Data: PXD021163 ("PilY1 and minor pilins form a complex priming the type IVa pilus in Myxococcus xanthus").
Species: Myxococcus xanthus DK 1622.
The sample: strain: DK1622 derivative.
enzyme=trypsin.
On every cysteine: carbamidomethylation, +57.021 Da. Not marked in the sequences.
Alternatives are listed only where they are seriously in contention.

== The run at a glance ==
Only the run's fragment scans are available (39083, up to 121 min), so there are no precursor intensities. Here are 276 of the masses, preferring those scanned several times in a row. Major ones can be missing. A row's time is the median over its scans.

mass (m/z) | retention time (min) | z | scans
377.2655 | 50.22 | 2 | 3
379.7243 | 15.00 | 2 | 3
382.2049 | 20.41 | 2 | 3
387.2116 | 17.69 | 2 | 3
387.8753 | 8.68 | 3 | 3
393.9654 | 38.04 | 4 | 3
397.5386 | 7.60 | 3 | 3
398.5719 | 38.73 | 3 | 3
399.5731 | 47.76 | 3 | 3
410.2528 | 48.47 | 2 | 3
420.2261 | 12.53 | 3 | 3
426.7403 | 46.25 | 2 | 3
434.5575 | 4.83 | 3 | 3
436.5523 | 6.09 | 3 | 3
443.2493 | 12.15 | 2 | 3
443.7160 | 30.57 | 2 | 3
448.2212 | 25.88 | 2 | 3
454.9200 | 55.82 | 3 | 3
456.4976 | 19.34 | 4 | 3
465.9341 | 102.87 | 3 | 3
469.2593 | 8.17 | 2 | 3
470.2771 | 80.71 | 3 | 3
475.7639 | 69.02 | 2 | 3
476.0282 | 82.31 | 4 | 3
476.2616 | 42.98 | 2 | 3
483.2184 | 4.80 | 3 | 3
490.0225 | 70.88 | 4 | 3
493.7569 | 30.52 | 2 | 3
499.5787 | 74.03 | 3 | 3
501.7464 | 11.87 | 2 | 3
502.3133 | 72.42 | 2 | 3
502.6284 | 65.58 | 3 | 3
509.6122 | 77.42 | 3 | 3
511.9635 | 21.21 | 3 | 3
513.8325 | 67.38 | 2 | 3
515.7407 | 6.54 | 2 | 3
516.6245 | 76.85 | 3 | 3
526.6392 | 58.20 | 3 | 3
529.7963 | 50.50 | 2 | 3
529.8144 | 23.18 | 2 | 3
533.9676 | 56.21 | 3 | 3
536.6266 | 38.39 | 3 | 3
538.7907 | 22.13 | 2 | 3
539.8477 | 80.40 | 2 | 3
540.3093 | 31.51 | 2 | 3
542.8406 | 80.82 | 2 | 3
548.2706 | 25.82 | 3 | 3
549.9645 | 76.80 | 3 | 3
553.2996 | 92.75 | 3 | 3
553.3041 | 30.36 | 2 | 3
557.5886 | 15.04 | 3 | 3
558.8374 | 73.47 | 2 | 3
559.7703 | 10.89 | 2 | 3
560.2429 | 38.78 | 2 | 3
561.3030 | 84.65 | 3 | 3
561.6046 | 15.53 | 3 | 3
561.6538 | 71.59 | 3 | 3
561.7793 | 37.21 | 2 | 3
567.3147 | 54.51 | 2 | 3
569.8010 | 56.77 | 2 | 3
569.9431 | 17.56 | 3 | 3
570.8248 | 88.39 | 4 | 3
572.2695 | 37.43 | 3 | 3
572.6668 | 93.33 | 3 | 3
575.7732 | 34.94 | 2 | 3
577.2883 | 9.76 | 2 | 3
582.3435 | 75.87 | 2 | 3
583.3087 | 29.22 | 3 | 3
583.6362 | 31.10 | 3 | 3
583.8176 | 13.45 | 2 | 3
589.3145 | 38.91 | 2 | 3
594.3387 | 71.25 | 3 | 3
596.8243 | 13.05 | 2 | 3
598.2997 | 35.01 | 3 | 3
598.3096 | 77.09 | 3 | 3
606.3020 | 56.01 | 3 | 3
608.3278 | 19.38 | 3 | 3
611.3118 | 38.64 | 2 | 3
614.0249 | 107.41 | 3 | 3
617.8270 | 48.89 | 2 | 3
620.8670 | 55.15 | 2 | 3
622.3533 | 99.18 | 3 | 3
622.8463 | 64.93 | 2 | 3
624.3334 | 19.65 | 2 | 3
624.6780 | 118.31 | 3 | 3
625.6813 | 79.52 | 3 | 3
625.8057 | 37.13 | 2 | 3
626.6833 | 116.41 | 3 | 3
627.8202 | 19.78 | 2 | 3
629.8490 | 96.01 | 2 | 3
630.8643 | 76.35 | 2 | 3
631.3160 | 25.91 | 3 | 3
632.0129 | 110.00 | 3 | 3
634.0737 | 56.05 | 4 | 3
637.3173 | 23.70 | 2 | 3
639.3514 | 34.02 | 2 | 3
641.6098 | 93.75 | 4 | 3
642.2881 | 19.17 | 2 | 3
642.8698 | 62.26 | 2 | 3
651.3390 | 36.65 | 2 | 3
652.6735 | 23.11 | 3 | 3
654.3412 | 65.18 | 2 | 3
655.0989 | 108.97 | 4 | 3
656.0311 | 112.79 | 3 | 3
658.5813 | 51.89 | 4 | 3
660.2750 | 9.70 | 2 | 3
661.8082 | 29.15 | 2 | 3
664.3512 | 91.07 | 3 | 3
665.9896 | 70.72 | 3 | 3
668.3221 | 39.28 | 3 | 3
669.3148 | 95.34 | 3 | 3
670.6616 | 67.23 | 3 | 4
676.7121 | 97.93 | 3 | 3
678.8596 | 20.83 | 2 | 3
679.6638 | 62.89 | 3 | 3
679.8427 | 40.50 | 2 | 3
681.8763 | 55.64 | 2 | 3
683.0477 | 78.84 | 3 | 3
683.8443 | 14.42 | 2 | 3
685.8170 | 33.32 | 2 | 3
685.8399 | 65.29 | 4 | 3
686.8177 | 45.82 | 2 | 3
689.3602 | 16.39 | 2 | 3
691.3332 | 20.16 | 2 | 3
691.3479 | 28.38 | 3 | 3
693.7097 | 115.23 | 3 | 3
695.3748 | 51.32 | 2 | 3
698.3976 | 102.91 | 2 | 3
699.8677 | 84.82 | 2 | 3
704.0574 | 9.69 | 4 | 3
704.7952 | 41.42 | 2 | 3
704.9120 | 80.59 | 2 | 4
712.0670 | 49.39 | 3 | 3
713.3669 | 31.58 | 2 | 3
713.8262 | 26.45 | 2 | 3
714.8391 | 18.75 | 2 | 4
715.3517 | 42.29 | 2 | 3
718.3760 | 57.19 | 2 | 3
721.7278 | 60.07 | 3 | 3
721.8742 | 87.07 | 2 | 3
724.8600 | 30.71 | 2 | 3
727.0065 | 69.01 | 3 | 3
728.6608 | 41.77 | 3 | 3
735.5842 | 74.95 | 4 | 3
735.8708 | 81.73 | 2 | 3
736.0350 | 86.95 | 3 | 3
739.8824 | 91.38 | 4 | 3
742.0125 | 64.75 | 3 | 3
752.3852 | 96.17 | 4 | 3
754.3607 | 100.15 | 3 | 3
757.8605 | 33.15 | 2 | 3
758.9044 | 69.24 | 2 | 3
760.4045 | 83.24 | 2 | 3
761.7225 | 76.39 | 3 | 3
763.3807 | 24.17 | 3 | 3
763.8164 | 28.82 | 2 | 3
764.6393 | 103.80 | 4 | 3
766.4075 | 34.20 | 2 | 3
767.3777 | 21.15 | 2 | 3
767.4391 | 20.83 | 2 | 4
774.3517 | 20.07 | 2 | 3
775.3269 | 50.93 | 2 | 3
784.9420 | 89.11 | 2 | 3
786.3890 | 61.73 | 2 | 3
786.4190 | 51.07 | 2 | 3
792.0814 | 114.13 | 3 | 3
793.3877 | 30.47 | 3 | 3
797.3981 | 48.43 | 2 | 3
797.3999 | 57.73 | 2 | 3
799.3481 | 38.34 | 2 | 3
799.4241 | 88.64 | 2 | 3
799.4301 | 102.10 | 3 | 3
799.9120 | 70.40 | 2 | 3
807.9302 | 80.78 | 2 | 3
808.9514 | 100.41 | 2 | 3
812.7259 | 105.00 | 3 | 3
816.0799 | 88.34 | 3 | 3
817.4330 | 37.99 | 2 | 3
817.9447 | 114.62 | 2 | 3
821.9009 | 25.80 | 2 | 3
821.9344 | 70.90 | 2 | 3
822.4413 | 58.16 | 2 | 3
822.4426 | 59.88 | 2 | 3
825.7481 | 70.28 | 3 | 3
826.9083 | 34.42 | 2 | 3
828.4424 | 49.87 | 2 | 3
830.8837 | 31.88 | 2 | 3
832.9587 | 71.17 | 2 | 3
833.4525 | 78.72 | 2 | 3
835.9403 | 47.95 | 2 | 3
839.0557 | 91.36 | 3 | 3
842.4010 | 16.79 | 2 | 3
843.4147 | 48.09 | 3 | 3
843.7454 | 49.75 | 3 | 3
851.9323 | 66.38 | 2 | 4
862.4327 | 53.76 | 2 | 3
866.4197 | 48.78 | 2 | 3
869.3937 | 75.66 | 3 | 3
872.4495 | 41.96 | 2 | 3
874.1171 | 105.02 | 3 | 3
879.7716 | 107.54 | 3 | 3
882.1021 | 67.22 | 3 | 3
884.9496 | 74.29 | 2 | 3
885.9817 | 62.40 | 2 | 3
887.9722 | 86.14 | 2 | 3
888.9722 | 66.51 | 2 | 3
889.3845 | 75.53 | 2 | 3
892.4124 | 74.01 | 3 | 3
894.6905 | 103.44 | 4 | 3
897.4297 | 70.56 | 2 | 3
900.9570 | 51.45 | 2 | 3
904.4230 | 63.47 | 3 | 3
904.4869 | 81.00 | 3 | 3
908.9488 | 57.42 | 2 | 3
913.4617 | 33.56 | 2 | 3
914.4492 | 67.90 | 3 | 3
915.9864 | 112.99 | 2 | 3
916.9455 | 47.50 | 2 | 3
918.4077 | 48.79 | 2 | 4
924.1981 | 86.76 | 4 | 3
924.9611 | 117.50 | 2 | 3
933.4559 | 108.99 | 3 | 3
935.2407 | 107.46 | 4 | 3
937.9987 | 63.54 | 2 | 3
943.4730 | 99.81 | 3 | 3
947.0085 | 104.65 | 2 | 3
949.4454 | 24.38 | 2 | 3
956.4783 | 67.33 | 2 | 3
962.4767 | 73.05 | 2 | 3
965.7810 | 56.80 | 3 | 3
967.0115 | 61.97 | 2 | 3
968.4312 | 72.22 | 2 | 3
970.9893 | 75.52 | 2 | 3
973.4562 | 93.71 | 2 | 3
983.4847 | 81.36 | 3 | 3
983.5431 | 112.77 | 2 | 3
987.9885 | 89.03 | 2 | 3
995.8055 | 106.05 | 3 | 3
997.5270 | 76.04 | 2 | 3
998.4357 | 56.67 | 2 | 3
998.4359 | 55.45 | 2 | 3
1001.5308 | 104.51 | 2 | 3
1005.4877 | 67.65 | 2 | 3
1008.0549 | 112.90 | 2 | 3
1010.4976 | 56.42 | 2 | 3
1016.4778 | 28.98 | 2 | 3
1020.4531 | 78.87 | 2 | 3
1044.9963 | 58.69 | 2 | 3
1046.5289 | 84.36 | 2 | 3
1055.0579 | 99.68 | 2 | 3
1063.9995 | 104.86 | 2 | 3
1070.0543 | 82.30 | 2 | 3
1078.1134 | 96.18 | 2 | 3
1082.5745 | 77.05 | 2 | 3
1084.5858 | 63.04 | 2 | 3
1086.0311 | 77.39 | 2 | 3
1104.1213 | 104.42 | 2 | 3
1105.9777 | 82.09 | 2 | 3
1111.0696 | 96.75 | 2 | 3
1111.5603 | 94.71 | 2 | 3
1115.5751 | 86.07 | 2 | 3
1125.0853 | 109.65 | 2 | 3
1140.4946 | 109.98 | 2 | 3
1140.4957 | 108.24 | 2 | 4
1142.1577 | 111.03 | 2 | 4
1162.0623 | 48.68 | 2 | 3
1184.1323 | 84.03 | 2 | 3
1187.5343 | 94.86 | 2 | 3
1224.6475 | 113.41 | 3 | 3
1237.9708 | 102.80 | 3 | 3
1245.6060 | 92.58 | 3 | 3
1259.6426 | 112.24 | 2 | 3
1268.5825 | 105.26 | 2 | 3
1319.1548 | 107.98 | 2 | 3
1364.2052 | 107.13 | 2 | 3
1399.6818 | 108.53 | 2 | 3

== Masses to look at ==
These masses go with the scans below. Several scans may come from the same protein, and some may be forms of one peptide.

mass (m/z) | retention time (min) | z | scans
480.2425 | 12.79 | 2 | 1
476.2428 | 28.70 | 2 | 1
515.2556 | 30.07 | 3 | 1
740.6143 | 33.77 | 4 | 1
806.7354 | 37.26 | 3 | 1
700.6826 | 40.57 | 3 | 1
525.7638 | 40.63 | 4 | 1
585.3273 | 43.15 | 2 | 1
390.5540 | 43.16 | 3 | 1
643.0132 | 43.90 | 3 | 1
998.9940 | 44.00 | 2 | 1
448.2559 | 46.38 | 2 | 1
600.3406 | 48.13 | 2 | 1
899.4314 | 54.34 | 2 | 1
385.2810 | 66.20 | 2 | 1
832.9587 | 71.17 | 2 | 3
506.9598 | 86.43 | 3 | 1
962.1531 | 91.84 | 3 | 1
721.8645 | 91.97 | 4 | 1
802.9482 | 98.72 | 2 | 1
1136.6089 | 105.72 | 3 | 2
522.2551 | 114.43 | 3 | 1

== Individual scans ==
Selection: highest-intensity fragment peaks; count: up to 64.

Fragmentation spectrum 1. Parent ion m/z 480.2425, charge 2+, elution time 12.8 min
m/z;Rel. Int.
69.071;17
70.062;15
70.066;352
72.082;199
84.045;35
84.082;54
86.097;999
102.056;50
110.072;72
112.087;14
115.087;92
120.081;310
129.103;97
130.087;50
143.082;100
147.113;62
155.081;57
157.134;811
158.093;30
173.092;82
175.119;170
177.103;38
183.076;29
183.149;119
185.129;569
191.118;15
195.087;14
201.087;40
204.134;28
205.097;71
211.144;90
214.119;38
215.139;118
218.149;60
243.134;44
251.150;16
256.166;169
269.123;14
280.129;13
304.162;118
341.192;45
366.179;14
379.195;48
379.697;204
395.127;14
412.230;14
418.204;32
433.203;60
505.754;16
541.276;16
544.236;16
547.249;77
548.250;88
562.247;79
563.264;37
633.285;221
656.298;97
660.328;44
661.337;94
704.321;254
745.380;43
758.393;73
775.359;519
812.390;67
Plausible peptides: {"ALAAAEEER": "confident"}
Source protein: Endonuclease MutS2 (mutS2, Q1D4Q8)
Matched peaks: {"84.045": "imm E-18", "86.097": "imm L/I", "102.056": "imm E", "112.087": "imm R-17", "115.087": "int AA-28", "143.082": "int AA", "157.134": "a2", "158.093": "y1-17", "173.092": "int AE-28", "175.119": "y1", "183.076": "int AE-18", "185.129": "b2", "201.087": "int AE", "214.119": "int AAA", "256.166": "b3", "304.162": "y2", "433.203": "y3", "544.236": "y4-18", "562.247": "y4", "633.285": "y5", "704.321": "y6", "775.359": "y7"}
Probably mixed in: FGVDEAHGK, 2+, precursor 480.23. Ions: y1 147.113, y2 204.134, b2 205.097, y3 341.192, y4 412.230, y5 541.276, y6 656.298, y8 812.390

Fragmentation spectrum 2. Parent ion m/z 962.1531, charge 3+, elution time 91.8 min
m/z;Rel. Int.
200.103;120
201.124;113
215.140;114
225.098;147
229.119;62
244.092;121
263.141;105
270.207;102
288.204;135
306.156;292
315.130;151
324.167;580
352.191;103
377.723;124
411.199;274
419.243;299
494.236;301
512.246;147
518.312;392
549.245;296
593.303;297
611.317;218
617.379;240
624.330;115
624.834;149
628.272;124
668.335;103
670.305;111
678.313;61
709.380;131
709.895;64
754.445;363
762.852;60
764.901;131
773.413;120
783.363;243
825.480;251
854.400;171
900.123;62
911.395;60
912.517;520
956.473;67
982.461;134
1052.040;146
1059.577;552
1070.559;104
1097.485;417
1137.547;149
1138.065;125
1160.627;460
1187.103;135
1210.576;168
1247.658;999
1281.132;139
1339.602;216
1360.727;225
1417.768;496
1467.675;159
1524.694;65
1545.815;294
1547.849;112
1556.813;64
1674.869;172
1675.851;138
Plausible peptides: {"SVHSTVGDAQDLEQGLSTFSAHVVMLR": "probable"}
Source protein: Endonuclease MutS2 (mutS2, Q1D4Q8)
Matched peaks: {"200.103": "int AQ", "201.124": "int TV", "225.098": "int HS", "229.119": "int DL", "244.092": "int QD", "288.204": "y2", "306.156": "b6^2+", "315.130": "int DAQ", "324.167": "b3", "377.723": "y6^2+", "411.199": "b4", "419.243": "y3", "494.236": "b5-18", "512.246": "b5", "518.312": "y4", "549.245": "b11^2+", "593.303": "b6-18", "611.317": "b6", "617.379": "y5", "624.330": "y11^2+", "624.834": "y11^2+ M+1", "668.335": "b7", "670.305": "b13^2+", "709.380": "y13^2+", "754.445": "y6", "762.852": "b15^2+", "764.901": "y14-17^2+", "773.413": "y14^2+", "783.363": "b8", "825.480": "y7", "854.400": "b9", "912.517": "y8", "956.473": "precursor-17^3+", "982.461": "b10", "1059.577": "y9", "1097.485": "b11", "1137.547": "y21^2+", "1160.627": "y10", "1187.103": "y22^2+", "1210.576": "b12", "1247.658": "y11", "1281.132": "y24^2+", "1339.602": "b13", "1360.727": "y12", "1417.768": "y13", "1467.675": "b14", "1524.694": "b15", "1545.815": "y14", "1674.869": "y15"}

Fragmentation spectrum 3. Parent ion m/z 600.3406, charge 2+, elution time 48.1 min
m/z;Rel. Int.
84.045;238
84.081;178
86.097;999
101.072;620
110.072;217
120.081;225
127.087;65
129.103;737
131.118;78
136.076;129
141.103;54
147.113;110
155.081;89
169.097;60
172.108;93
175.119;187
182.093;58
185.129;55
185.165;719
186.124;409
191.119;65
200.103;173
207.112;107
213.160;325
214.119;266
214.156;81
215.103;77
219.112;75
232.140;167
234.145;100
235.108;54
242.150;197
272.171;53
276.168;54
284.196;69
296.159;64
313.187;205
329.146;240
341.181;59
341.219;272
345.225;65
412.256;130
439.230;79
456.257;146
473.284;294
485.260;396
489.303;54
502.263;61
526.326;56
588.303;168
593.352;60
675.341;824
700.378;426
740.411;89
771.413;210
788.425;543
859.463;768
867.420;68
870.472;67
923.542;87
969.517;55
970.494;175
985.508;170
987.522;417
Plausible peptides: {"VLQALSDQLGR": "confident"}
Source protein: Endonuclease MutS2 (mutS2, Q1D4Q8)
Matched peaks: {"84.045": "imm Q-17", "86.097": "imm L/I", "101.072": "imm Q", "172.108": "int QA-28", "175.119": "y1", "185.129": "int AL", "185.165": "a2", "200.103": "int QA", "213.160": "b2", "214.156": "int LQ-28", "232.140": "y2", "242.150": "int LQ", "313.187": "int LQA", "341.219": "b3", "345.225": "y3", "412.256": "b4", "456.257": "y4-17", "473.284": "y4", "485.260": "y9-18^2+", "675.341": "y6", "788.425": "y7", "859.463": "y8", "969.517": "y9-18", "970.494": "y9-17", "987.522": "y9"}

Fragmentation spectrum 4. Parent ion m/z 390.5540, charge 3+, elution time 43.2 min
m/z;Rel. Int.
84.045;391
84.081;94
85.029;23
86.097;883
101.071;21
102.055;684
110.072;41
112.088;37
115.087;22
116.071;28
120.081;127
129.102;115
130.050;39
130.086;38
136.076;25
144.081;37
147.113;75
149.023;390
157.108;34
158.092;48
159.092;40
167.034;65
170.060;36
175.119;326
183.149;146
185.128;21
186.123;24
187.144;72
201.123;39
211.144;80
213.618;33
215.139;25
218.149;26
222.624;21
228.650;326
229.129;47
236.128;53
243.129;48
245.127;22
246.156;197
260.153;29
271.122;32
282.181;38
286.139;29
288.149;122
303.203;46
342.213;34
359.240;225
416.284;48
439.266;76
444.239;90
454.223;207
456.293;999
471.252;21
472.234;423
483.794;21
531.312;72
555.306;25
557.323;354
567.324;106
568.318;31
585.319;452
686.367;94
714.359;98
Plausible peptides: {"RMPSLEPLAR": "confident"}
Source protein: Endonuclease MutS2 (mutS2, Q1D4Q8)
Matched peaks: {"84.045": "imm E-18", "86.097": "imm L/I", "102.055": "imm E", "112.088": "imm R-17", "157.108": "y1-18", "158.092": "y1-17", "175.119": "y1", "183.149": "int PL-28", "185.128": "int LA", "201.123": "int SL", "211.144": "int PL", "228.650": "y4^2+", "229.129": "y2-17", "246.156": "y2", "260.153": "a2", "271.122": "b2-17", "282.181": "int PLA", "288.149": "b2", "342.213": "y3-17", "359.240": "y3", "439.266": "y4-17", "444.239": "a4", "454.223": "b4-18", "456.293": "y4", "472.234": "b4", "557.323": "a5", "567.324": "y5-18", "585.319": "b5", "686.367": "a6", "714.359": "b6"}

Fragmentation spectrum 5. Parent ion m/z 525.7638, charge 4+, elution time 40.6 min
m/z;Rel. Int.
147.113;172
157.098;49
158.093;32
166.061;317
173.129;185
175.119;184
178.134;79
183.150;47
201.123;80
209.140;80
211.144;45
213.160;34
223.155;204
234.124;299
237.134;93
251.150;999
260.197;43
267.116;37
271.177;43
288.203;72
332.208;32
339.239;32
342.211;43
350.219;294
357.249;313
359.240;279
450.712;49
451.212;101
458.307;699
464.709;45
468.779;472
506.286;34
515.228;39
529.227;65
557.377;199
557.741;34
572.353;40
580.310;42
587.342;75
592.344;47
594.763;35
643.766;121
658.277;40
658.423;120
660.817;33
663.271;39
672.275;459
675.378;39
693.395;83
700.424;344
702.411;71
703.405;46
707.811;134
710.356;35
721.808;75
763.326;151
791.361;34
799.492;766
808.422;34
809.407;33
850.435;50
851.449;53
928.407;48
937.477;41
Plausible peptides: {"MYRPGEGHEGGDGVTVVALR": "confident"}
Source protein: Endonuclease MutS2 (mutS2, Q1D4Q8)
Matched peaks: {"158.093": "y1-17", "175.119": "y1", "267.116": "a2", "271.177": "y2-17", "288.203": "y2", "342.211": "y3-17", "359.240": "y3", "451.212": "b3", "458.307": "y4", "464.709": "b8^2+", "515.228": "b15^3+", "529.227": "b9^2+", "557.377": "y5", "557.741": "b10^2+", "643.766": "b12^2+", "658.423": "y6", "663.271": "b13-18^2+", "672.275": "b13^2+", "721.808": "b14^2+", "763.326": "b15-18^2+", "791.361": "b7", "928.407": "b8"}
Probably mixed in: LHVLETPLK, 2+, precursor 525.32. Ions: y1 147.113, b2 251.150, y2 260.197, b3 350.219, y3 357.249, y5 587.342, b5 592.344, b6 693.395, y6 700.424, y7 799.492

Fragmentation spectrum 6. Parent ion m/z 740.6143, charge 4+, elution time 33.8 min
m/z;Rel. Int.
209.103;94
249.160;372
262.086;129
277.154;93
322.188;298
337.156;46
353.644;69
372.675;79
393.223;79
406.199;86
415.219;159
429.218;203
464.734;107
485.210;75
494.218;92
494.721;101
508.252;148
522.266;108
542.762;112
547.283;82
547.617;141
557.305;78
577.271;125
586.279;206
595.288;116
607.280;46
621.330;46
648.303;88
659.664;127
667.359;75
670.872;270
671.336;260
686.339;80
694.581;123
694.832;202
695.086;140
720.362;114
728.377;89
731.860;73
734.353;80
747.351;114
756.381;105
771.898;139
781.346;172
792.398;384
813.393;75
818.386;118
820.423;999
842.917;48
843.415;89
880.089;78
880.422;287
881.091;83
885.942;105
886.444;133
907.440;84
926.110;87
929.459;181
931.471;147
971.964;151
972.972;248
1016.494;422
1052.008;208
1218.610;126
Plausible peptides: {"ALHAEPTHASSSMPSDVQVTPVRGEAER": "confident"}
Source protein: N-acetyltransferase domain-containing protein (MXAN_3747, Q1D5Z4)
Matched peaks: {"209.103": "int HA", "322.188": "b3", "393.223": "b4", "429.218": "b8^2+", "464.734": "b9^2+", "508.252": "b10^2+", "522.266": "b5", "542.762": "b11-18^2+", "547.283": "y15^3+", "547.617": "y15^3+ M+1", "557.305": "y10^2+", "586.279": "b12-18^2+", "595.288": "b12^2+", "621.330": "y11^2+", "670.872": "y12^2+", "694.581": "y26^4+", "694.832": "y26^4+ M+1", "695.086": "y26^4+ M+2", "720.362": "b7", "728.377": "y13^2+", "747.351": "y21^3+", "771.898": "y14^2+", "813.393": "y23^3+", "820.423": "y15^2+", "880.089": "y25^3+", "885.942": "y16^2+", "886.444": "y16^2+ M+1", "929.459": "y17^2+", "972.972": "y18^2+", "1016.494": "y19^2+", "1052.008": "y20^2+"}

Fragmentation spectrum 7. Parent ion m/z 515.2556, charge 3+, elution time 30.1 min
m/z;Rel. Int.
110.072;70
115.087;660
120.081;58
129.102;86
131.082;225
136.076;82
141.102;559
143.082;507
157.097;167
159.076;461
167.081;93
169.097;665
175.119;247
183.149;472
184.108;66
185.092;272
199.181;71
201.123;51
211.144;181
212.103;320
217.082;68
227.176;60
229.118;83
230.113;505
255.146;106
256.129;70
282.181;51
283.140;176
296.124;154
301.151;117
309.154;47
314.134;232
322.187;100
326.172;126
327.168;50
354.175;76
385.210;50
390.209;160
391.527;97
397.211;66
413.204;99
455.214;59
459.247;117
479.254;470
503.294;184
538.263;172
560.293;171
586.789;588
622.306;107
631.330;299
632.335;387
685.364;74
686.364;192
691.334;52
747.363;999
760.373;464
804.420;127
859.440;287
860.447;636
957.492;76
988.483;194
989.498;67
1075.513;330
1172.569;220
Plausible peptides: {"AASAAPSEVEATHFR": "confident"}
Source protein: Endonuclease MutS2 (mutS2, Q1D4Q8)
Matched peaks: {"110.072": "imm H", "115.087": "a2", "120.081": "imm F", "131.082": "int AS-28", "141.102": "int AP-28", "143.082": "b2", "157.097": "int PS-28", "159.076": "int AS", "167.081": "int PS-18", "169.097": "int AP", "175.119": "y1", "185.092": "int PS", "201.123": "int EV-28", "212.103": "b3-18", "217.082": "int SE", "229.118": "int EV", "230.113": "b3", "256.129": "int APS", "283.140": "b4-18", "296.124": "int PSE-18", "301.151": "b4", "314.134": "int PSE", "322.187": "y2", "327.168": "int SAAP", "354.175": "b5-18", "413.204": "int PSEV", "459.247": "y3", "538.263": "y9^2+", "560.293": "y4", "586.789": "y10^2+", "622.306": "y11^2+", "631.330": "y5", "760.373": "y6", "859.440": "y7", "988.483": "y8", "1075.513": "y9", "1172.569": "y10"}

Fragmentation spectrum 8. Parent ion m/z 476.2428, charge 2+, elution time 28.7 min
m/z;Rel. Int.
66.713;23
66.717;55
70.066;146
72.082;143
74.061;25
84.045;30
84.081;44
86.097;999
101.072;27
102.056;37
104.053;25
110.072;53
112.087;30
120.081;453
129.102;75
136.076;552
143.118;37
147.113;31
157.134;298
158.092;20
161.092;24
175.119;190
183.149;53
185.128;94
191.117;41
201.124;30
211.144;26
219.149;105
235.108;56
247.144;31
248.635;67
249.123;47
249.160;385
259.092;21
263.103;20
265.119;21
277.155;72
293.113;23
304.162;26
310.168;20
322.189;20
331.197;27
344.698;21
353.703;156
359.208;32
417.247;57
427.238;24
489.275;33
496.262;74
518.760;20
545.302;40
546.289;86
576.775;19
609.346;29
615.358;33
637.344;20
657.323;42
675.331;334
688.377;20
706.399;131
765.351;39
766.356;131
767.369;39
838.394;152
Plausible peptides: {"LYEELER": "confident"}
Source protein: Endonuclease MutS2 (mutS2, Q1D4Q8)
Matched peaks: {"84.045": "imm E-18", "86.097": "imm L/I", "102.056": "imm E", "112.087": "imm R-17", "136.076": "imm Y", "158.092": "y1-17", "175.119": "y1", "249.160": "a2", "259.092": "int EE", "265.119": "int YE-28", "277.155": "b2", "293.113": "int YE", "304.162": "y2", "417.247": "y3", "546.289": "y4", "657.323": "y5-18", "675.331": "y5", "838.394": "y6"}

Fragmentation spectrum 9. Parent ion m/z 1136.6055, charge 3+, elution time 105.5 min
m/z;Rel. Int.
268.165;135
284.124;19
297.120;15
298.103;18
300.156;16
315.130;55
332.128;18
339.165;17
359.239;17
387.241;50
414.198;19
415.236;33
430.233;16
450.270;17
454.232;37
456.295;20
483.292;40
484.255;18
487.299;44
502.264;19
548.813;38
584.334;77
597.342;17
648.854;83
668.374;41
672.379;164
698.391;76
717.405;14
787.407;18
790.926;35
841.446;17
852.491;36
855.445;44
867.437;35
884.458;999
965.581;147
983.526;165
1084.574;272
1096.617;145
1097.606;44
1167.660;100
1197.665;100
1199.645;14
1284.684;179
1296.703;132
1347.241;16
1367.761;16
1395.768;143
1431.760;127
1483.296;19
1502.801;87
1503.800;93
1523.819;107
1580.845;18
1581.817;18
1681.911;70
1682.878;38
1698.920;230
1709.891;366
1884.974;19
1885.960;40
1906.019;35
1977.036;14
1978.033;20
Plausible peptides: {"TVVRPDLALMAEVQGEPVAFSLTVPDANQAIR": "confident"}
Source protein: N-acetyltransferase domain-containing protein (MXAN_3747, Q1D5Z4)
Matched peaks: {"268.165": "int PVA", "284.124": "int GEP", "297.120": "int QGE-18", "300.156": "int DLA", "315.130": "int QGE", "332.128": "int MAE", "359.239": "y3", "414.198": "int EVQG", "415.236": "int PVAF", "456.295": "b4", "483.292": "b9^2+", "487.299": "y4", "502.264": "int PVAFS", "548.813": "b10^2+", "584.334": "b11^2+", "648.854": "b12^2+", "668.374": "b6", "672.379": "y6", "698.391": "b13^2+", "787.407": "y7", "790.926": "b15^2+", "841.446": "y16-17^2+", "852.491": "b8", "855.445": "b16^2+", "867.437": "y8-17", "884.458": "y8", "965.581": "b9", "983.526": "y9", "1084.574": "y10", "1096.617": "b10", "1167.660": "b11", "1197.665": "y11", "1284.684": "y12", "1296.703": "b12", "1395.768": "b13", "1431.760": "y13", "1502.801": "y14", "1503.800": "y14 M+1", "1523.819": "b14", "1580.845": "b15", "1681.911": "y16-17", "1698.920": "y16", "1709.891": "b16", "1884.974": "y18", "1906.019": "b18", "1977.036": "b19", "1978.033": "b19 M+1"}

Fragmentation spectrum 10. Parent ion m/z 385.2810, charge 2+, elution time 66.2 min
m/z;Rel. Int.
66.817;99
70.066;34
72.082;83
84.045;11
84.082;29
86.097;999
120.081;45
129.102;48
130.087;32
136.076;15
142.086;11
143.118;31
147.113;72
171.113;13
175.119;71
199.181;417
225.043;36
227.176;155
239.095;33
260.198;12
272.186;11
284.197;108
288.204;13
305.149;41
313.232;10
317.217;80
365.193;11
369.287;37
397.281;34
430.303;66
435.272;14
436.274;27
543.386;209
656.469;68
Plausible peptides: {"LIILGIK": "confident"}
Source protein: N-acetyltransferase domain-containing protein (MXAN_3747, Q1D5Z4)
Matched peaks: {"84.082": "imm K-17", "86.097": "imm L/I", "129.102": "y1-18", "130.087": "y1-17", "143.118": "int LG-28", "147.113": "y1", "171.113": "int LG", "199.181": "a2", "227.176": "b2", "260.198": "y2", "284.197": "int ILG", "317.217": "y3", "397.281": "int IILG", "430.303": "y4", "543.386": "y5", "656.469": "y6"}

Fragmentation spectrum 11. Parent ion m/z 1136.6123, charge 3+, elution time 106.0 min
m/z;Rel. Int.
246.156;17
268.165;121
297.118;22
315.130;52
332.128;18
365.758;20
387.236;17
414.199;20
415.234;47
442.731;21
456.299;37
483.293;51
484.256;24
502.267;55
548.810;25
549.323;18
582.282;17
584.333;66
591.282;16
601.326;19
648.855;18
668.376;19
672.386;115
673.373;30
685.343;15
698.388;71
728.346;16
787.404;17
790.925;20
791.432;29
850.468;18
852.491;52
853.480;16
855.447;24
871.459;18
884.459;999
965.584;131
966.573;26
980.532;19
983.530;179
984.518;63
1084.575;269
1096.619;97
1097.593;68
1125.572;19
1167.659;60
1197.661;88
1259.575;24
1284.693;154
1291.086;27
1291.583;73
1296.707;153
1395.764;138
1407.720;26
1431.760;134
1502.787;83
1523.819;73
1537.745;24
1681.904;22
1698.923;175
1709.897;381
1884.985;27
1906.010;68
The same precursor as scan 9. Shared peaks include scan 9's y9, y10, y11, y12, y13, y14, y16 and y18.
Plausible peptides: {"TVVRPDLALMAEVQGEPVAFSLTVPDANQAIR": "probable"}
Source protein: N-acetyltransferase domain-containing protein (MXAN_3747, Q1D5Z4)
Matched peaks: {"268.165": "int PVA", "297.118": "int QGE-18", "315.130": "int QGE", "332.128": "int MAE", "414.199": "int EVQG", "415.234": "int PVAF", "442.731": "y8^2+", "456.299": "b4", "483.293": "b9^2+", "502.267": "int PVAFS", "548.810": "b10^2+", "584.333": "b11^2+", "648.855": "b12^2+", "668.376": "b6", "672.386": "y6", "698.388": "b13^2+", "787.404": "y7", "790.925": "b15^2+", "791.432": "b15^2+ M+1", "852.491": "b8", "855.447": "b16^2+", "884.459": "y8", "965.584": "b9", "983.530": "y9", "1084.575": "y10", "1096.619": "b10", "1167.659": "b11", "1197.661": "y11", "1284.693": "y12", "1296.707": "b12", "1395.764": "b13", "1431.760": "y13", "1502.787": "y14", "1523.819": "b14", "1681.904": "y16-17", "1698.923": "y16", "1709.897": "b16", "1884.985": "y18", "1906.010": "b18"}

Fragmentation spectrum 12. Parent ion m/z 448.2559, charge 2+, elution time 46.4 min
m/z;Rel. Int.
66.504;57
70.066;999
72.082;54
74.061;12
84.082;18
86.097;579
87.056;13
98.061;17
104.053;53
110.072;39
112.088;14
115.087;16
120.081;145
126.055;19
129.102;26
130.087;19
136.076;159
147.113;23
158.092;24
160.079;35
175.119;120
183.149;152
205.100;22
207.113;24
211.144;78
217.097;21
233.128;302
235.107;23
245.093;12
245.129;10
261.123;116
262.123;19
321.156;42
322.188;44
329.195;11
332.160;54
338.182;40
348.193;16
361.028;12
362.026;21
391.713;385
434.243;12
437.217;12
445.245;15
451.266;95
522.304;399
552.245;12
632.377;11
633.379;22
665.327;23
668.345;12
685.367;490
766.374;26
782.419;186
Plausible peptides: {"LPYALYR": "confident"}
Source protein: N-acetyltransferase domain-containing protein (MXAN_3747, Q1D5Z4)
Matched peaks: {"70.066": "imm P", "86.097": "imm L/I", "112.088": "imm R-17", "136.076": "imm Y", "158.092": "y1-17", "175.119": "y1", "183.149": "a2", "207.113": "int YA-28", "211.144": "b2", "233.128": "int PY-28", "235.107": "int YA", "261.123": "int PY", "321.156": "y2-17", "332.160": "int PYA", "338.182": "y2", "348.193": "int YAL", "391.713": "y6^2+", "434.243": "y3-17", "445.245": "b4", "451.266": "y3", "522.304": "y4", "668.345": "y5-17", "685.367": "y5", "782.419": "y6"}

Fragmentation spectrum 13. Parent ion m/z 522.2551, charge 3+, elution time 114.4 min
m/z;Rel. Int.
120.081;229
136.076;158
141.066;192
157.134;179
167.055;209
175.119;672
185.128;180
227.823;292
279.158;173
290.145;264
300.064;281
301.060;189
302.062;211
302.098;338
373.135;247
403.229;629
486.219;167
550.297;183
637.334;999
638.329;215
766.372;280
Plausible peptides: {"ADDALAELESFLDR": "confident"}
Source protein: Endonuclease MutS2 (mutS2, Q1D4Q8)
Matched peaks: {"120.081": "imm F", "157.134": "int AL-28", "175.119": "y1", "185.128": "int AL", "290.145": "y2", "302.098": "b3", "373.135": "b4", "403.229": "y3", "486.219": "b5", "550.297": "y4", "637.334": "y5", "766.372": "y6"}

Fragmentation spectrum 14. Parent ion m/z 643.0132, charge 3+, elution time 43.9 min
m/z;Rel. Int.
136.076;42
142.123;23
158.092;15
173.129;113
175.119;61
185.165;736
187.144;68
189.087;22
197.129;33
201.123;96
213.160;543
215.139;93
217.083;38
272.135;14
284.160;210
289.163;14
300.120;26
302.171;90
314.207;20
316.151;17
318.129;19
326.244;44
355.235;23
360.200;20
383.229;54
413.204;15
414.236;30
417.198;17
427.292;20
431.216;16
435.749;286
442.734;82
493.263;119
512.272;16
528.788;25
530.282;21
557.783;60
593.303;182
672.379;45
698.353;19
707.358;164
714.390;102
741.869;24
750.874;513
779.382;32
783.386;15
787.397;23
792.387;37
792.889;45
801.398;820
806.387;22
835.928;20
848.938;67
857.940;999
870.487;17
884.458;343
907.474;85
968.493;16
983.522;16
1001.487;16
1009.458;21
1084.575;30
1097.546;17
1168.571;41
Plausible peptides: {"LVITSEVAEDRPGTVAGGR": "confident"}
Source protein: Lipoprotein (MXAN_7023, Q1CWT7)
Matched peaks: {"158.092": "y1-17", "173.129": "int TV-28", "175.119": "y1", "185.165": "a2", "187.144": "int IT-28", "189.087": "int TS", "197.129": "int IT-18", "201.123": "int TV", "213.160": "b2", "215.139": "int IT", "217.083": "int SE", "272.135": "y3-17", "284.160": "int ITS-18", "289.163": "y3", "300.120": "int TSE-18", "302.171": "int ITS", "314.207": "int VIT", "316.151": "int SEV", "318.129": "int TSE", "326.244": "b3", "360.200": "y4", "417.198": "int TSEV", "427.292": "b4", "431.216": "int ITSE", "435.749": "y9^2+", "493.263": "y10^2+", "557.783": "y11^2+", "593.303": "y12^2+", "698.353": "y14-18^2+", "707.358": "y14^2+", "714.390": "y8", "741.869": "y15-18^2+", "750.874": "y15^2+", "792.387": "y16-18^2+", "792.889": "y16-17^2+", "801.398": "y16^2+", "848.938": "y17-18^2+", "857.940": "y17^2+", "870.487": "y9", "907.474": "y18^2+", "968.493": "y10-17", "1168.571": "y12-17"}

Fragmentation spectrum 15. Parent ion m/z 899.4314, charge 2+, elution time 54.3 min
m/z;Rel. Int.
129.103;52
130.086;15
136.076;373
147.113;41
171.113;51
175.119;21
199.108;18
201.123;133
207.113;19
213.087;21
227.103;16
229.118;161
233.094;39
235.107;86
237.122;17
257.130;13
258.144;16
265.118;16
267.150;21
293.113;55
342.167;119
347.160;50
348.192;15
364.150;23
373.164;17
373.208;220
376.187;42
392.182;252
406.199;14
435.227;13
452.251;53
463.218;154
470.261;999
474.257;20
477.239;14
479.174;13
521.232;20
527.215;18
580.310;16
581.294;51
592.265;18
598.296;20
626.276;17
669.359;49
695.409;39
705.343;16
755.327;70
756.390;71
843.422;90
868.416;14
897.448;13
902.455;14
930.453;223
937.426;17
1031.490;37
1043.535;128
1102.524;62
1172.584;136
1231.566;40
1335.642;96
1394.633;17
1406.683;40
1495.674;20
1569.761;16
Plausible peptides: {"DLYAYELSSSAQPPEK": "confident"}
Source protein: N-acetyltransferase domain-containing protein (MXAN_3747, Q1D5Z4)
Matched peaks: {"129.103": "y1-18", "130.086": "y1-17", "136.076": "imm Y", "147.113": "y1", "199.108": "int PE-28", "201.123": "a2", "207.113": "int YA-28", "227.103": "int PE", "229.118": "b2", "235.107": "int YA", "258.144": "y2-18", "265.118": "int YE-28", "293.113": "int YE", "348.192": "int LYA", "364.150": "int AYE", "373.208": "y3", "392.182": "b3", "406.199": "int YEL", "435.227": "a4", "452.251": "y4-18", "463.218": "b4", "470.261": "y4", "527.215": "int YAYE", "580.310": "y5-18", "581.294": "y5-17", "626.276": "b5", "669.359": "y6", "755.327": "b6", "756.390": "y7", "843.422": "y8", "868.416": "b7", "930.453": "y9", "937.426": "b8-18", "1043.535": "y10", "1172.584": "y11", "1335.642": "y12", "1406.683": "y13"}

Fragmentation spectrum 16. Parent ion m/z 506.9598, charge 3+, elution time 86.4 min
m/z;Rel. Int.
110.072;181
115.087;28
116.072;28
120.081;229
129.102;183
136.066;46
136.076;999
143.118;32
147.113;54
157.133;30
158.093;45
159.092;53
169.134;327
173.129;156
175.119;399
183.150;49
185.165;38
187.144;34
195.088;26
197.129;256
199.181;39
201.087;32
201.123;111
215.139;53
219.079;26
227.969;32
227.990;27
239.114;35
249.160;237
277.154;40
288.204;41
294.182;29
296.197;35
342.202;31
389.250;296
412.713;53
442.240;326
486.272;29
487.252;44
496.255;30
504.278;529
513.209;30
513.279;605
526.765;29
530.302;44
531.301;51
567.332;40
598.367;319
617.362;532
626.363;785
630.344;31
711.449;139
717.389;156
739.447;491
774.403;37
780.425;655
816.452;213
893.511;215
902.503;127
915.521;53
Plausible peptides: {"RGLDAILYLDTLR": "confident"}
Source protein: N-acetyltransferase domain-containing protein (MXAN_3747, Q1D5Z4)
Matched peaks: {"136.076": "imm Y", "158.093": "y1-17", "175.119": "y1", "187.144": "int TL-28", "197.129": "int TL-18", "215.139": "int TL", "249.160": "int LY-28", "277.154": "int LY", "288.204": "y2", "389.250": "y3", "442.240": "b4", "486.272": "y4-18", "487.252": "y4-17", "496.255": "b5-17", "504.278": "y4", "513.279": "b5", "598.367": "a6", "617.362": "y5", "626.363": "b6", "711.449": "a7", "739.447": "b7", "780.425": "y6", "893.511": "y7", "902.503": "b8"}

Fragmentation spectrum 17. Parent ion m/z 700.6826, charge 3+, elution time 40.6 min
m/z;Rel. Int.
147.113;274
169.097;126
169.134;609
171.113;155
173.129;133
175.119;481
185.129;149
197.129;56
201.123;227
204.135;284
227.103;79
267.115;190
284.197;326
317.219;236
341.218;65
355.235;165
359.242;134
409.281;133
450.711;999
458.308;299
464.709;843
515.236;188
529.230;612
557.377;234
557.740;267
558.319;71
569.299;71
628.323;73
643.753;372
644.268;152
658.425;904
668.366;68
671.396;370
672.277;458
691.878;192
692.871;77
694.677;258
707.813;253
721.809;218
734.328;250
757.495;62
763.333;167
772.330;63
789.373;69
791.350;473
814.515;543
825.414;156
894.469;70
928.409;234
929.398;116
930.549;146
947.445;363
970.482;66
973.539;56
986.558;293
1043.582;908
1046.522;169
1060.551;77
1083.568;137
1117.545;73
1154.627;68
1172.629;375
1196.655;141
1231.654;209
Same neutral mass as scan 5, in a different charge state and at about the same time. Shared peaks include scan 5's b10^2+, b13^2+, b14^2+, y1, y3, y4, y5 and y6.
Plausible peptides: {"MYRPGEGHEGGDGVTVVALR": "confident"}
Source protein: Endonuclease MutS2 (mutS2, Q1D4Q8)
Matched peaks: {"171.113": "int VA", "173.129": "int VT-28", "175.119": "y1", "185.129": "int AL", "201.123": "int VT", "267.115": "a2", "284.197": "int VAL", "359.242": "y3", "458.308": "y4", "464.709": "b8^2+", "529.230": "b9^2+", "557.377": "y5", "557.740": "b10^2+", "658.425": "y6", "672.277": "b13^2+", "694.677": "precursor-18^3+", "721.809": "b14^2+", "734.328": "b6", "757.495": "y7", "763.333": "b15-18^2+", "772.330": "b15^2+", "791.350": "b7", "814.515": "y8", "825.414": "y17^2+", "894.469": "y18-18^2+", "928.409": "b8", "986.558": "y10", "1043.582": "y11", "1154.627": "y12-18", "1172.629": "y12"}

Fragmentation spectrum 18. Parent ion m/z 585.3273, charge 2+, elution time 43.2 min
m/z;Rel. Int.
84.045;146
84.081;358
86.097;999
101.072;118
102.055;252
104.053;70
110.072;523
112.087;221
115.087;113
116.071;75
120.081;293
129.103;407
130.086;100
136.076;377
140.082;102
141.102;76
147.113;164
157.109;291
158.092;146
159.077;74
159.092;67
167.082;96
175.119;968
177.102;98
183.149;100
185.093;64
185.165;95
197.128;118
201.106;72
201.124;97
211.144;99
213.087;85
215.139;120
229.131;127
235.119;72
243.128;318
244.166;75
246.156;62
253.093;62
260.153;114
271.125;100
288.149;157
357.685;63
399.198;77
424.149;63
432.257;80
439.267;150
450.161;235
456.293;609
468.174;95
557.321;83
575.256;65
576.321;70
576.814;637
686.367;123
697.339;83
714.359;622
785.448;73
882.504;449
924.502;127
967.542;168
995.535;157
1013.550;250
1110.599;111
The same neutral mass as scan 4, at another charge and at about the same time. Shared peaks include scan 4's b2, b6, y1, y2 and y4.
Plausible peptides: {"RMPSLEPLAR": "confident"}
Source protein: Endonuclease MutS2 (mutS2, Q1D4Q8)
Matched peaks: {"84.045": "imm E-18", "86.097": "imm L/I", "102.055": "imm E", "104.053": "imm M", "112.087": "imm R-17", "157.109": "y1-18", "158.092": "y1-17", "167.082": "int PS-18", "175.119": "y1", "183.149": "int PL-28", "185.093": "int PS", "201.124": "int SL", "211.144": "int PL", "229.131": "y2-17", "246.156": "y2", "260.153": "a2", "271.125": "b2-17", "288.149": "b2", "357.685": "b6^2+", "439.267": "y4-17", "456.293": "y4", "576.321": "precursor-18^2+", "576.814": "precursor-17^2+", "686.367": "a6", "697.339": "b6-17", "714.359": "b6", "785.448": "y7", "882.504": "y8", "924.502": "b8", "967.542": "a9", "995.535": "b9", "1013.550": "y9"}

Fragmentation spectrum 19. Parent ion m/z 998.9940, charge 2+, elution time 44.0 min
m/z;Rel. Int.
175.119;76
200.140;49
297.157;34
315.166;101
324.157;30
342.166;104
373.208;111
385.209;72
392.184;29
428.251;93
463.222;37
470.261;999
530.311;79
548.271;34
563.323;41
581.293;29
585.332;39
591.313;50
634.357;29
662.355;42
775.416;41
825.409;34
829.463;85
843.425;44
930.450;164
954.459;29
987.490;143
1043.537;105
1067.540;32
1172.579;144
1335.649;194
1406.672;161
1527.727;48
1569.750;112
Against scan 15, this peptide measures about 199.13 Da heavier. The peaks in common include that scan's y3, y4, y8, y9, y10, y11, y12 and y13. Moved by the same mass: that scan's b2 to 428.251 (b4 here), b3 to 591.313 (b5 here), b4 to 662.355 (b6 here), b5 to 825.409 (b7 here), b6 to 954.459 (b8 here).
Plausible peptides: {"AKDLYAYELSSSAQPPEK": "confident"}
Source protein: N-acetyltransferase domain-containing protein (MXAN_3747, Q1D5Z4)
Matched peaks: {"200.140": "b2", "297.157": "b3-18", "315.166": "b3", "324.157": "int PPE", "373.208": "y3", "392.184": "int DLY", "428.251": "b4", "463.222": "int DLYA", "470.261": "y4", "563.323": "a5", "581.293": "y5-17", "591.313": "b5", "634.357": "a6", "662.355": "b6", "825.409": "b7", "843.425": "y8", "930.450": "y9", "954.459": "b8", "1043.537": "y10", "1067.540": "b9", "1172.579": "y11", "1335.649": "y12", "1406.672": "y13", "1527.727": "b14", "1569.750": "y14"}

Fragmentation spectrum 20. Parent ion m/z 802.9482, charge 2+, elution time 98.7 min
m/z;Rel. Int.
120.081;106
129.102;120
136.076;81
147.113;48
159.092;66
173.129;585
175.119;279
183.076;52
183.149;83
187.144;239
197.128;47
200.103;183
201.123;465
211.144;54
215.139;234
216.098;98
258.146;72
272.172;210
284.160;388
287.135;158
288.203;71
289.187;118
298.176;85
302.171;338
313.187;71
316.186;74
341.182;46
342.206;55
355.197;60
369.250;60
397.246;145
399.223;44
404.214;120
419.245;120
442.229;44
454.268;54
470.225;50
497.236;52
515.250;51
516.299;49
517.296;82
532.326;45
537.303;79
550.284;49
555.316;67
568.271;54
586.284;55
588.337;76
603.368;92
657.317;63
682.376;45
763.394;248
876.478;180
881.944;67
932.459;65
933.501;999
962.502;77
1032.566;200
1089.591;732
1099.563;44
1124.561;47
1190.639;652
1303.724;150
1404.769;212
Plausible peptides: {"TVTLTGVGLCALMLR": "confident"}
Source protein: Endonuclease MutS2 (mutS2, Q1D4Q8)
Matched peaks: {"173.129": "a2", "175.119": "y1", "187.144": "int TL-28", "197.128": "int TL-18", "201.123": "b2", "215.139": "int TL", "258.146": "int TGV", "284.160": "b3-18", "288.203": "y2", "298.176": "int TLT-18", "302.171": "b3", "316.186": "int TLT", "397.246": "b4-18", "419.245": "y3", "516.299": "b5", "532.326": "y4", "555.316": "b6-18", "603.368": "y5", "763.394": "y6", "876.478": "y7", "933.501": "y8", "1032.566": "y9", "1089.591": "y10", "1190.639": "y11", "1303.724": "y12", "1404.769": "y13"}

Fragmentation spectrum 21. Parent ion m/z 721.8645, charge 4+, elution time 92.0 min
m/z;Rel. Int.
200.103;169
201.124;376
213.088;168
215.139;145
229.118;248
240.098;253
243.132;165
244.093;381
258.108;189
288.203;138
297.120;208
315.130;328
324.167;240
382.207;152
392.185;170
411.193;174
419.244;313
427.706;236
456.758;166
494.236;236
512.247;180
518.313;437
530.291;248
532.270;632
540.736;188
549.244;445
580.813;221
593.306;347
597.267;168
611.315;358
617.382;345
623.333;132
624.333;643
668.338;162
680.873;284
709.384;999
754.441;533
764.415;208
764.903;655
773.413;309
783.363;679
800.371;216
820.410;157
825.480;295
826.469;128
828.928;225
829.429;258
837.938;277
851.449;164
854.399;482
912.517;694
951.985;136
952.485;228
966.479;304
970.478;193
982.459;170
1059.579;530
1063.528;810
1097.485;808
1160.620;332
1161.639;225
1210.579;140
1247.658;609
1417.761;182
Same neutral mass as scan 2, in a different charge state and at about the same time. Recurring here: scan 2's y8, y9, y10, y11, y11^2+, y13, y13^2+ and y14^2+.
Plausible peptides: {"SVHSTVGDAQDLEQGLSTFSAHVVMLR": "confident"}
Source protein: Endonuclease MutS2 (mutS2, Q1D4Q8)
Matched peaks: {"200.103": "int AQ", "201.124": "int TV", "215.139": "int LE-28", "229.118": "int DL", "240.098": "int EQ-18", "243.132": "int LE", "244.093": "int QD", "258.108": "int EQ", "288.203": "y2", "315.130": "int DAQ", "324.167": "b3", "392.185": "b8^2+", "411.193": "b4", "419.244": "y3", "427.706": "b9^2+", "456.758": "y8^2+", "494.236": "b5-18", "512.247": "b5", "518.313": "y4", "530.291": "y9^2+", "540.736": "b11-17^2+", "549.244": "b11^2+", "580.813": "y10^2+", "593.306": "b6-18", "611.315": "b6", "617.382": "y5", "624.333": "y11^2+", "668.338": "b7", "680.873": "y12^2+", "709.384": "y13^2+", "754.441": "y6", "764.415": "y14-18^2+", "764.903": "y14-17^2+", "773.413": "y14^2+", "783.363": "b8", "825.480": "y7", "828.928": "y15-18^2+", "829.429": "y15-17^2+", "837.938": "y15^2+", "854.399": "b9", "912.517": "y8", "951.985": "y17^2+", "952.485": "y17^2+ M+1", "982.459": "b10", "1059.579": "y9", "1097.485": "b11", "1160.620": "y10", "1210.579": "b12", "1247.658": "y11", "1417.761": "y13"}
Probably mixed in: TAEQLAADIGMPDEVETVFK, 3+, precursor 722.02. Ions: y7 851.449, y8 966.479, b10 970.478, y9 1063.528

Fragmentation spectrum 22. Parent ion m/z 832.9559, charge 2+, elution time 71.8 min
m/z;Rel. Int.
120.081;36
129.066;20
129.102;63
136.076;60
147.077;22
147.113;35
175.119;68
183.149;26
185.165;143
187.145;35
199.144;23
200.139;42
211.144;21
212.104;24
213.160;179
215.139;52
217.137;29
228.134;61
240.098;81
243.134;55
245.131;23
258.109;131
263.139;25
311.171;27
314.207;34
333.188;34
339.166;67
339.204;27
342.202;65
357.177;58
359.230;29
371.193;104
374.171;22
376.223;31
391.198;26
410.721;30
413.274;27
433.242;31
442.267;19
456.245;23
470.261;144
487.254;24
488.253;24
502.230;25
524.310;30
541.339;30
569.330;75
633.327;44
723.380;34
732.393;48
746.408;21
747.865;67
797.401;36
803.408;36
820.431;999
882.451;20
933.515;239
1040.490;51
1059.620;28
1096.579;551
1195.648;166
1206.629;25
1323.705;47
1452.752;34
Plausible peptides: {"VLEQVYLPGGYISAR": "confident"}
Source protein: Lipoprotein (MXAN_7023, Q1CWT7)
Matched peaks: {"136.076": "imm Y", "175.119": "y1", "183.149": "int LP-28", "185.165": "a2", "200.139": "int QV-28", "211.144": "int LP", "212.104": "int PGG", "213.160": "b2", "215.139": "int LE-28", "228.134": "int QV", "240.098": "int EQ-18", "243.134": "int LE", "258.109": "int EQ", "263.139": "int VY", "314.207": "a3", "333.188": "y3", "339.166": "int EQV-18", "342.202": "b3", "357.177": "int EQV", "371.193": "int LEQ", "376.223": "int VYL", "391.198": "int QVY", "410.721": "y8^2+", "442.267": "a4", "470.261": "b4", "488.253": "int PGGYI", "541.339": "a5", "569.330": "b5", "723.380": "y7", "732.393": "b6", "803.408": "y8-17", "820.431": "y8", "933.515": "y9", "1096.579": "y10", "1195.648": "y11", "1323.705": "y12", "1452.752": "y13"}

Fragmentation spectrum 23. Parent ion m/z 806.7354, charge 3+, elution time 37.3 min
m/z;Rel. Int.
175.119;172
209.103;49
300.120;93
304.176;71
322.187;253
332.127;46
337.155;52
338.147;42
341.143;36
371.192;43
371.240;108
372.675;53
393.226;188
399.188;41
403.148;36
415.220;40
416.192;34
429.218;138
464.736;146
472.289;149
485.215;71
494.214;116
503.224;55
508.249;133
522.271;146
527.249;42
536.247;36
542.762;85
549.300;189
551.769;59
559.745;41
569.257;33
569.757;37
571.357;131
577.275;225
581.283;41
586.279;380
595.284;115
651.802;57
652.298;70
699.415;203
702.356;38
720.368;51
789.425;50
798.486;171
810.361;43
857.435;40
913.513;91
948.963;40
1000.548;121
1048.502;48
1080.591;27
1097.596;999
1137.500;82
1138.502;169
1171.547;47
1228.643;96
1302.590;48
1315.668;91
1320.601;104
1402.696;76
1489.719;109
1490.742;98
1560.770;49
Plausible peptides: {"ALHAEPTHASSSMPSDVQVTPVR isolated at M+1": "confident"}
Source protein: N-acetyltransferase domain-containing protein (MXAN_3747, Q1D5Z4)
Matched peaks: {"175.119": "y1", "209.103": "int HA", "300.120": "int PSD", "304.176": "b3-18", "322.187": "b3", "338.147": "int HAE", "371.240": "y3", "393.226": "b4", "399.188": "int AEPT", "429.218": "b8^2+", "464.736": "b9^2+", "472.289": "y4", "508.249": "b10^2+", "522.271": "b5", "527.249": "int PSDVQ", "542.762": "b11-18^2+", "549.300": "y10^2+", "551.769": "b11^2+", "571.357": "y5", "586.279": "b12-18^2+", "595.284": "b12^2+", "651.802": "b13-18^2+", "652.298": "b13-18^2+ M+1", "699.415": "y6", "702.356": "b7-18", "720.368": "b7", "798.486": "y7", "810.361": "b16^2+", "857.435": "b8", "913.513": "y8", "1000.548": "y9", "1048.502": "y20^2+", "1097.596": "y10", "1171.547": "b12-18", "1228.643": "y11", "1302.590": "b13-18", "1315.668": "y12", "1320.601": "b13", "1402.696": "y13", "1560.770": "y15"}

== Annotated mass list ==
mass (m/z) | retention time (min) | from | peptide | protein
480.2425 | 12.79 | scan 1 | ALAAAEEER | mutS2
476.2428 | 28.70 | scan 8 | LYEELER | mutS2
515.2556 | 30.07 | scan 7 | AASAAPSEVEATHFR | mutS2
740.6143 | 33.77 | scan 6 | ALHAEPTHASSSMPSDVQVTPVRGEAER | N-acetyltransferase domain-containing protein (Q1D5Z4)
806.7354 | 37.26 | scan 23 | ALHAEPTHASSSMPSDVQVTPVR isolated at M+1 | N-acetyltransferase domain-containing protein (Q1D5Z4)
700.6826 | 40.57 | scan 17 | MYRPGEGHEGGDGVTVVALR | mutS2
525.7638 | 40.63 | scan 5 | MYRPGEGHEGGDGVTVVALR | mutS2
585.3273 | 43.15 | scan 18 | RMPSLEPLAR | mutS2
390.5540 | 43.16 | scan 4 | RMPSLEPLAR | mutS2
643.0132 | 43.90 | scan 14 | LVITSEVAEDRPGTVAGGR | Lipoprotein (Q1CWT7)
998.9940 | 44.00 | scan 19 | AKDLYAYELSSSAQPPEK | N-acetyltransferase domain-containing protein (Q1D5Z4)
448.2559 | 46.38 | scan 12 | LPYALYR | N-acetyltransferase domain-containing protein (Q1D5Z4)
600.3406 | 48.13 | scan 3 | VLQALSDQLGR | mutS2
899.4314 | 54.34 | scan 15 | DLYAYELSSSAQPPEK | N-acetyltransferase domain-containing protein (Q1D5Z4)
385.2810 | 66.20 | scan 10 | LIILGIK | N-acetyltransferase domain-containing protein (Q1D5Z4)
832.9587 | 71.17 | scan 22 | VLEQVYLPGGYISAR | Lipoprotein (Q1CWT7)
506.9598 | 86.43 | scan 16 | RGLDAILYLDTLR | N-acetyltransferase domain-containing protein (Q1D5Z4)
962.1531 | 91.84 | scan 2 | SVHSTVGDAQDLEQGLSTFSAHVVMLR | mutS2
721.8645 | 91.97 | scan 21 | SVHSTVGDAQDLEQGLSTFSAHVVMLR | mutS2
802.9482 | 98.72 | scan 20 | TVTLTGVGLCALMLR | mutS2
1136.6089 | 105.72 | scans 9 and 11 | TVVRPDLALMAEVQGEPVAFSLTVPDANQAIR | N-acetyltransferase domain-containing protein (Q1D5Z4)
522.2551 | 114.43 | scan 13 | ADDALAELESFLDR | mutS2

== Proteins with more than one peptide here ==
- Scans 1, 2, 3, 4, 5, 7, 8, 13, 17, 18, 20 and 21: 9 peptides of Endonuclease MutS2 (mutS2, Q1D4Q8). These scans cover residues 126-135, 252-262, 345-359, 377-403, 525-533, 536-542, 710-724, 732-745 and 781-800 of its 801 residues.
- Scans 6, 9, 10, 11, 12, 15, 16, 19 and 23: 8 peptides of N-acetyltransferase domain-containing protein (MXAN_3747, Q1D5Z4). These scans cover residues 2-29, 35-41, 182-199, 261-292, 322-328 and 334-346 of its 390 residues.
- Scans 14 and 22: 2 peptides of Lipoprotein (MXAN_7023, Q1CWT7). These scans cover residues 197-215 and 253-267 of its 730 residues.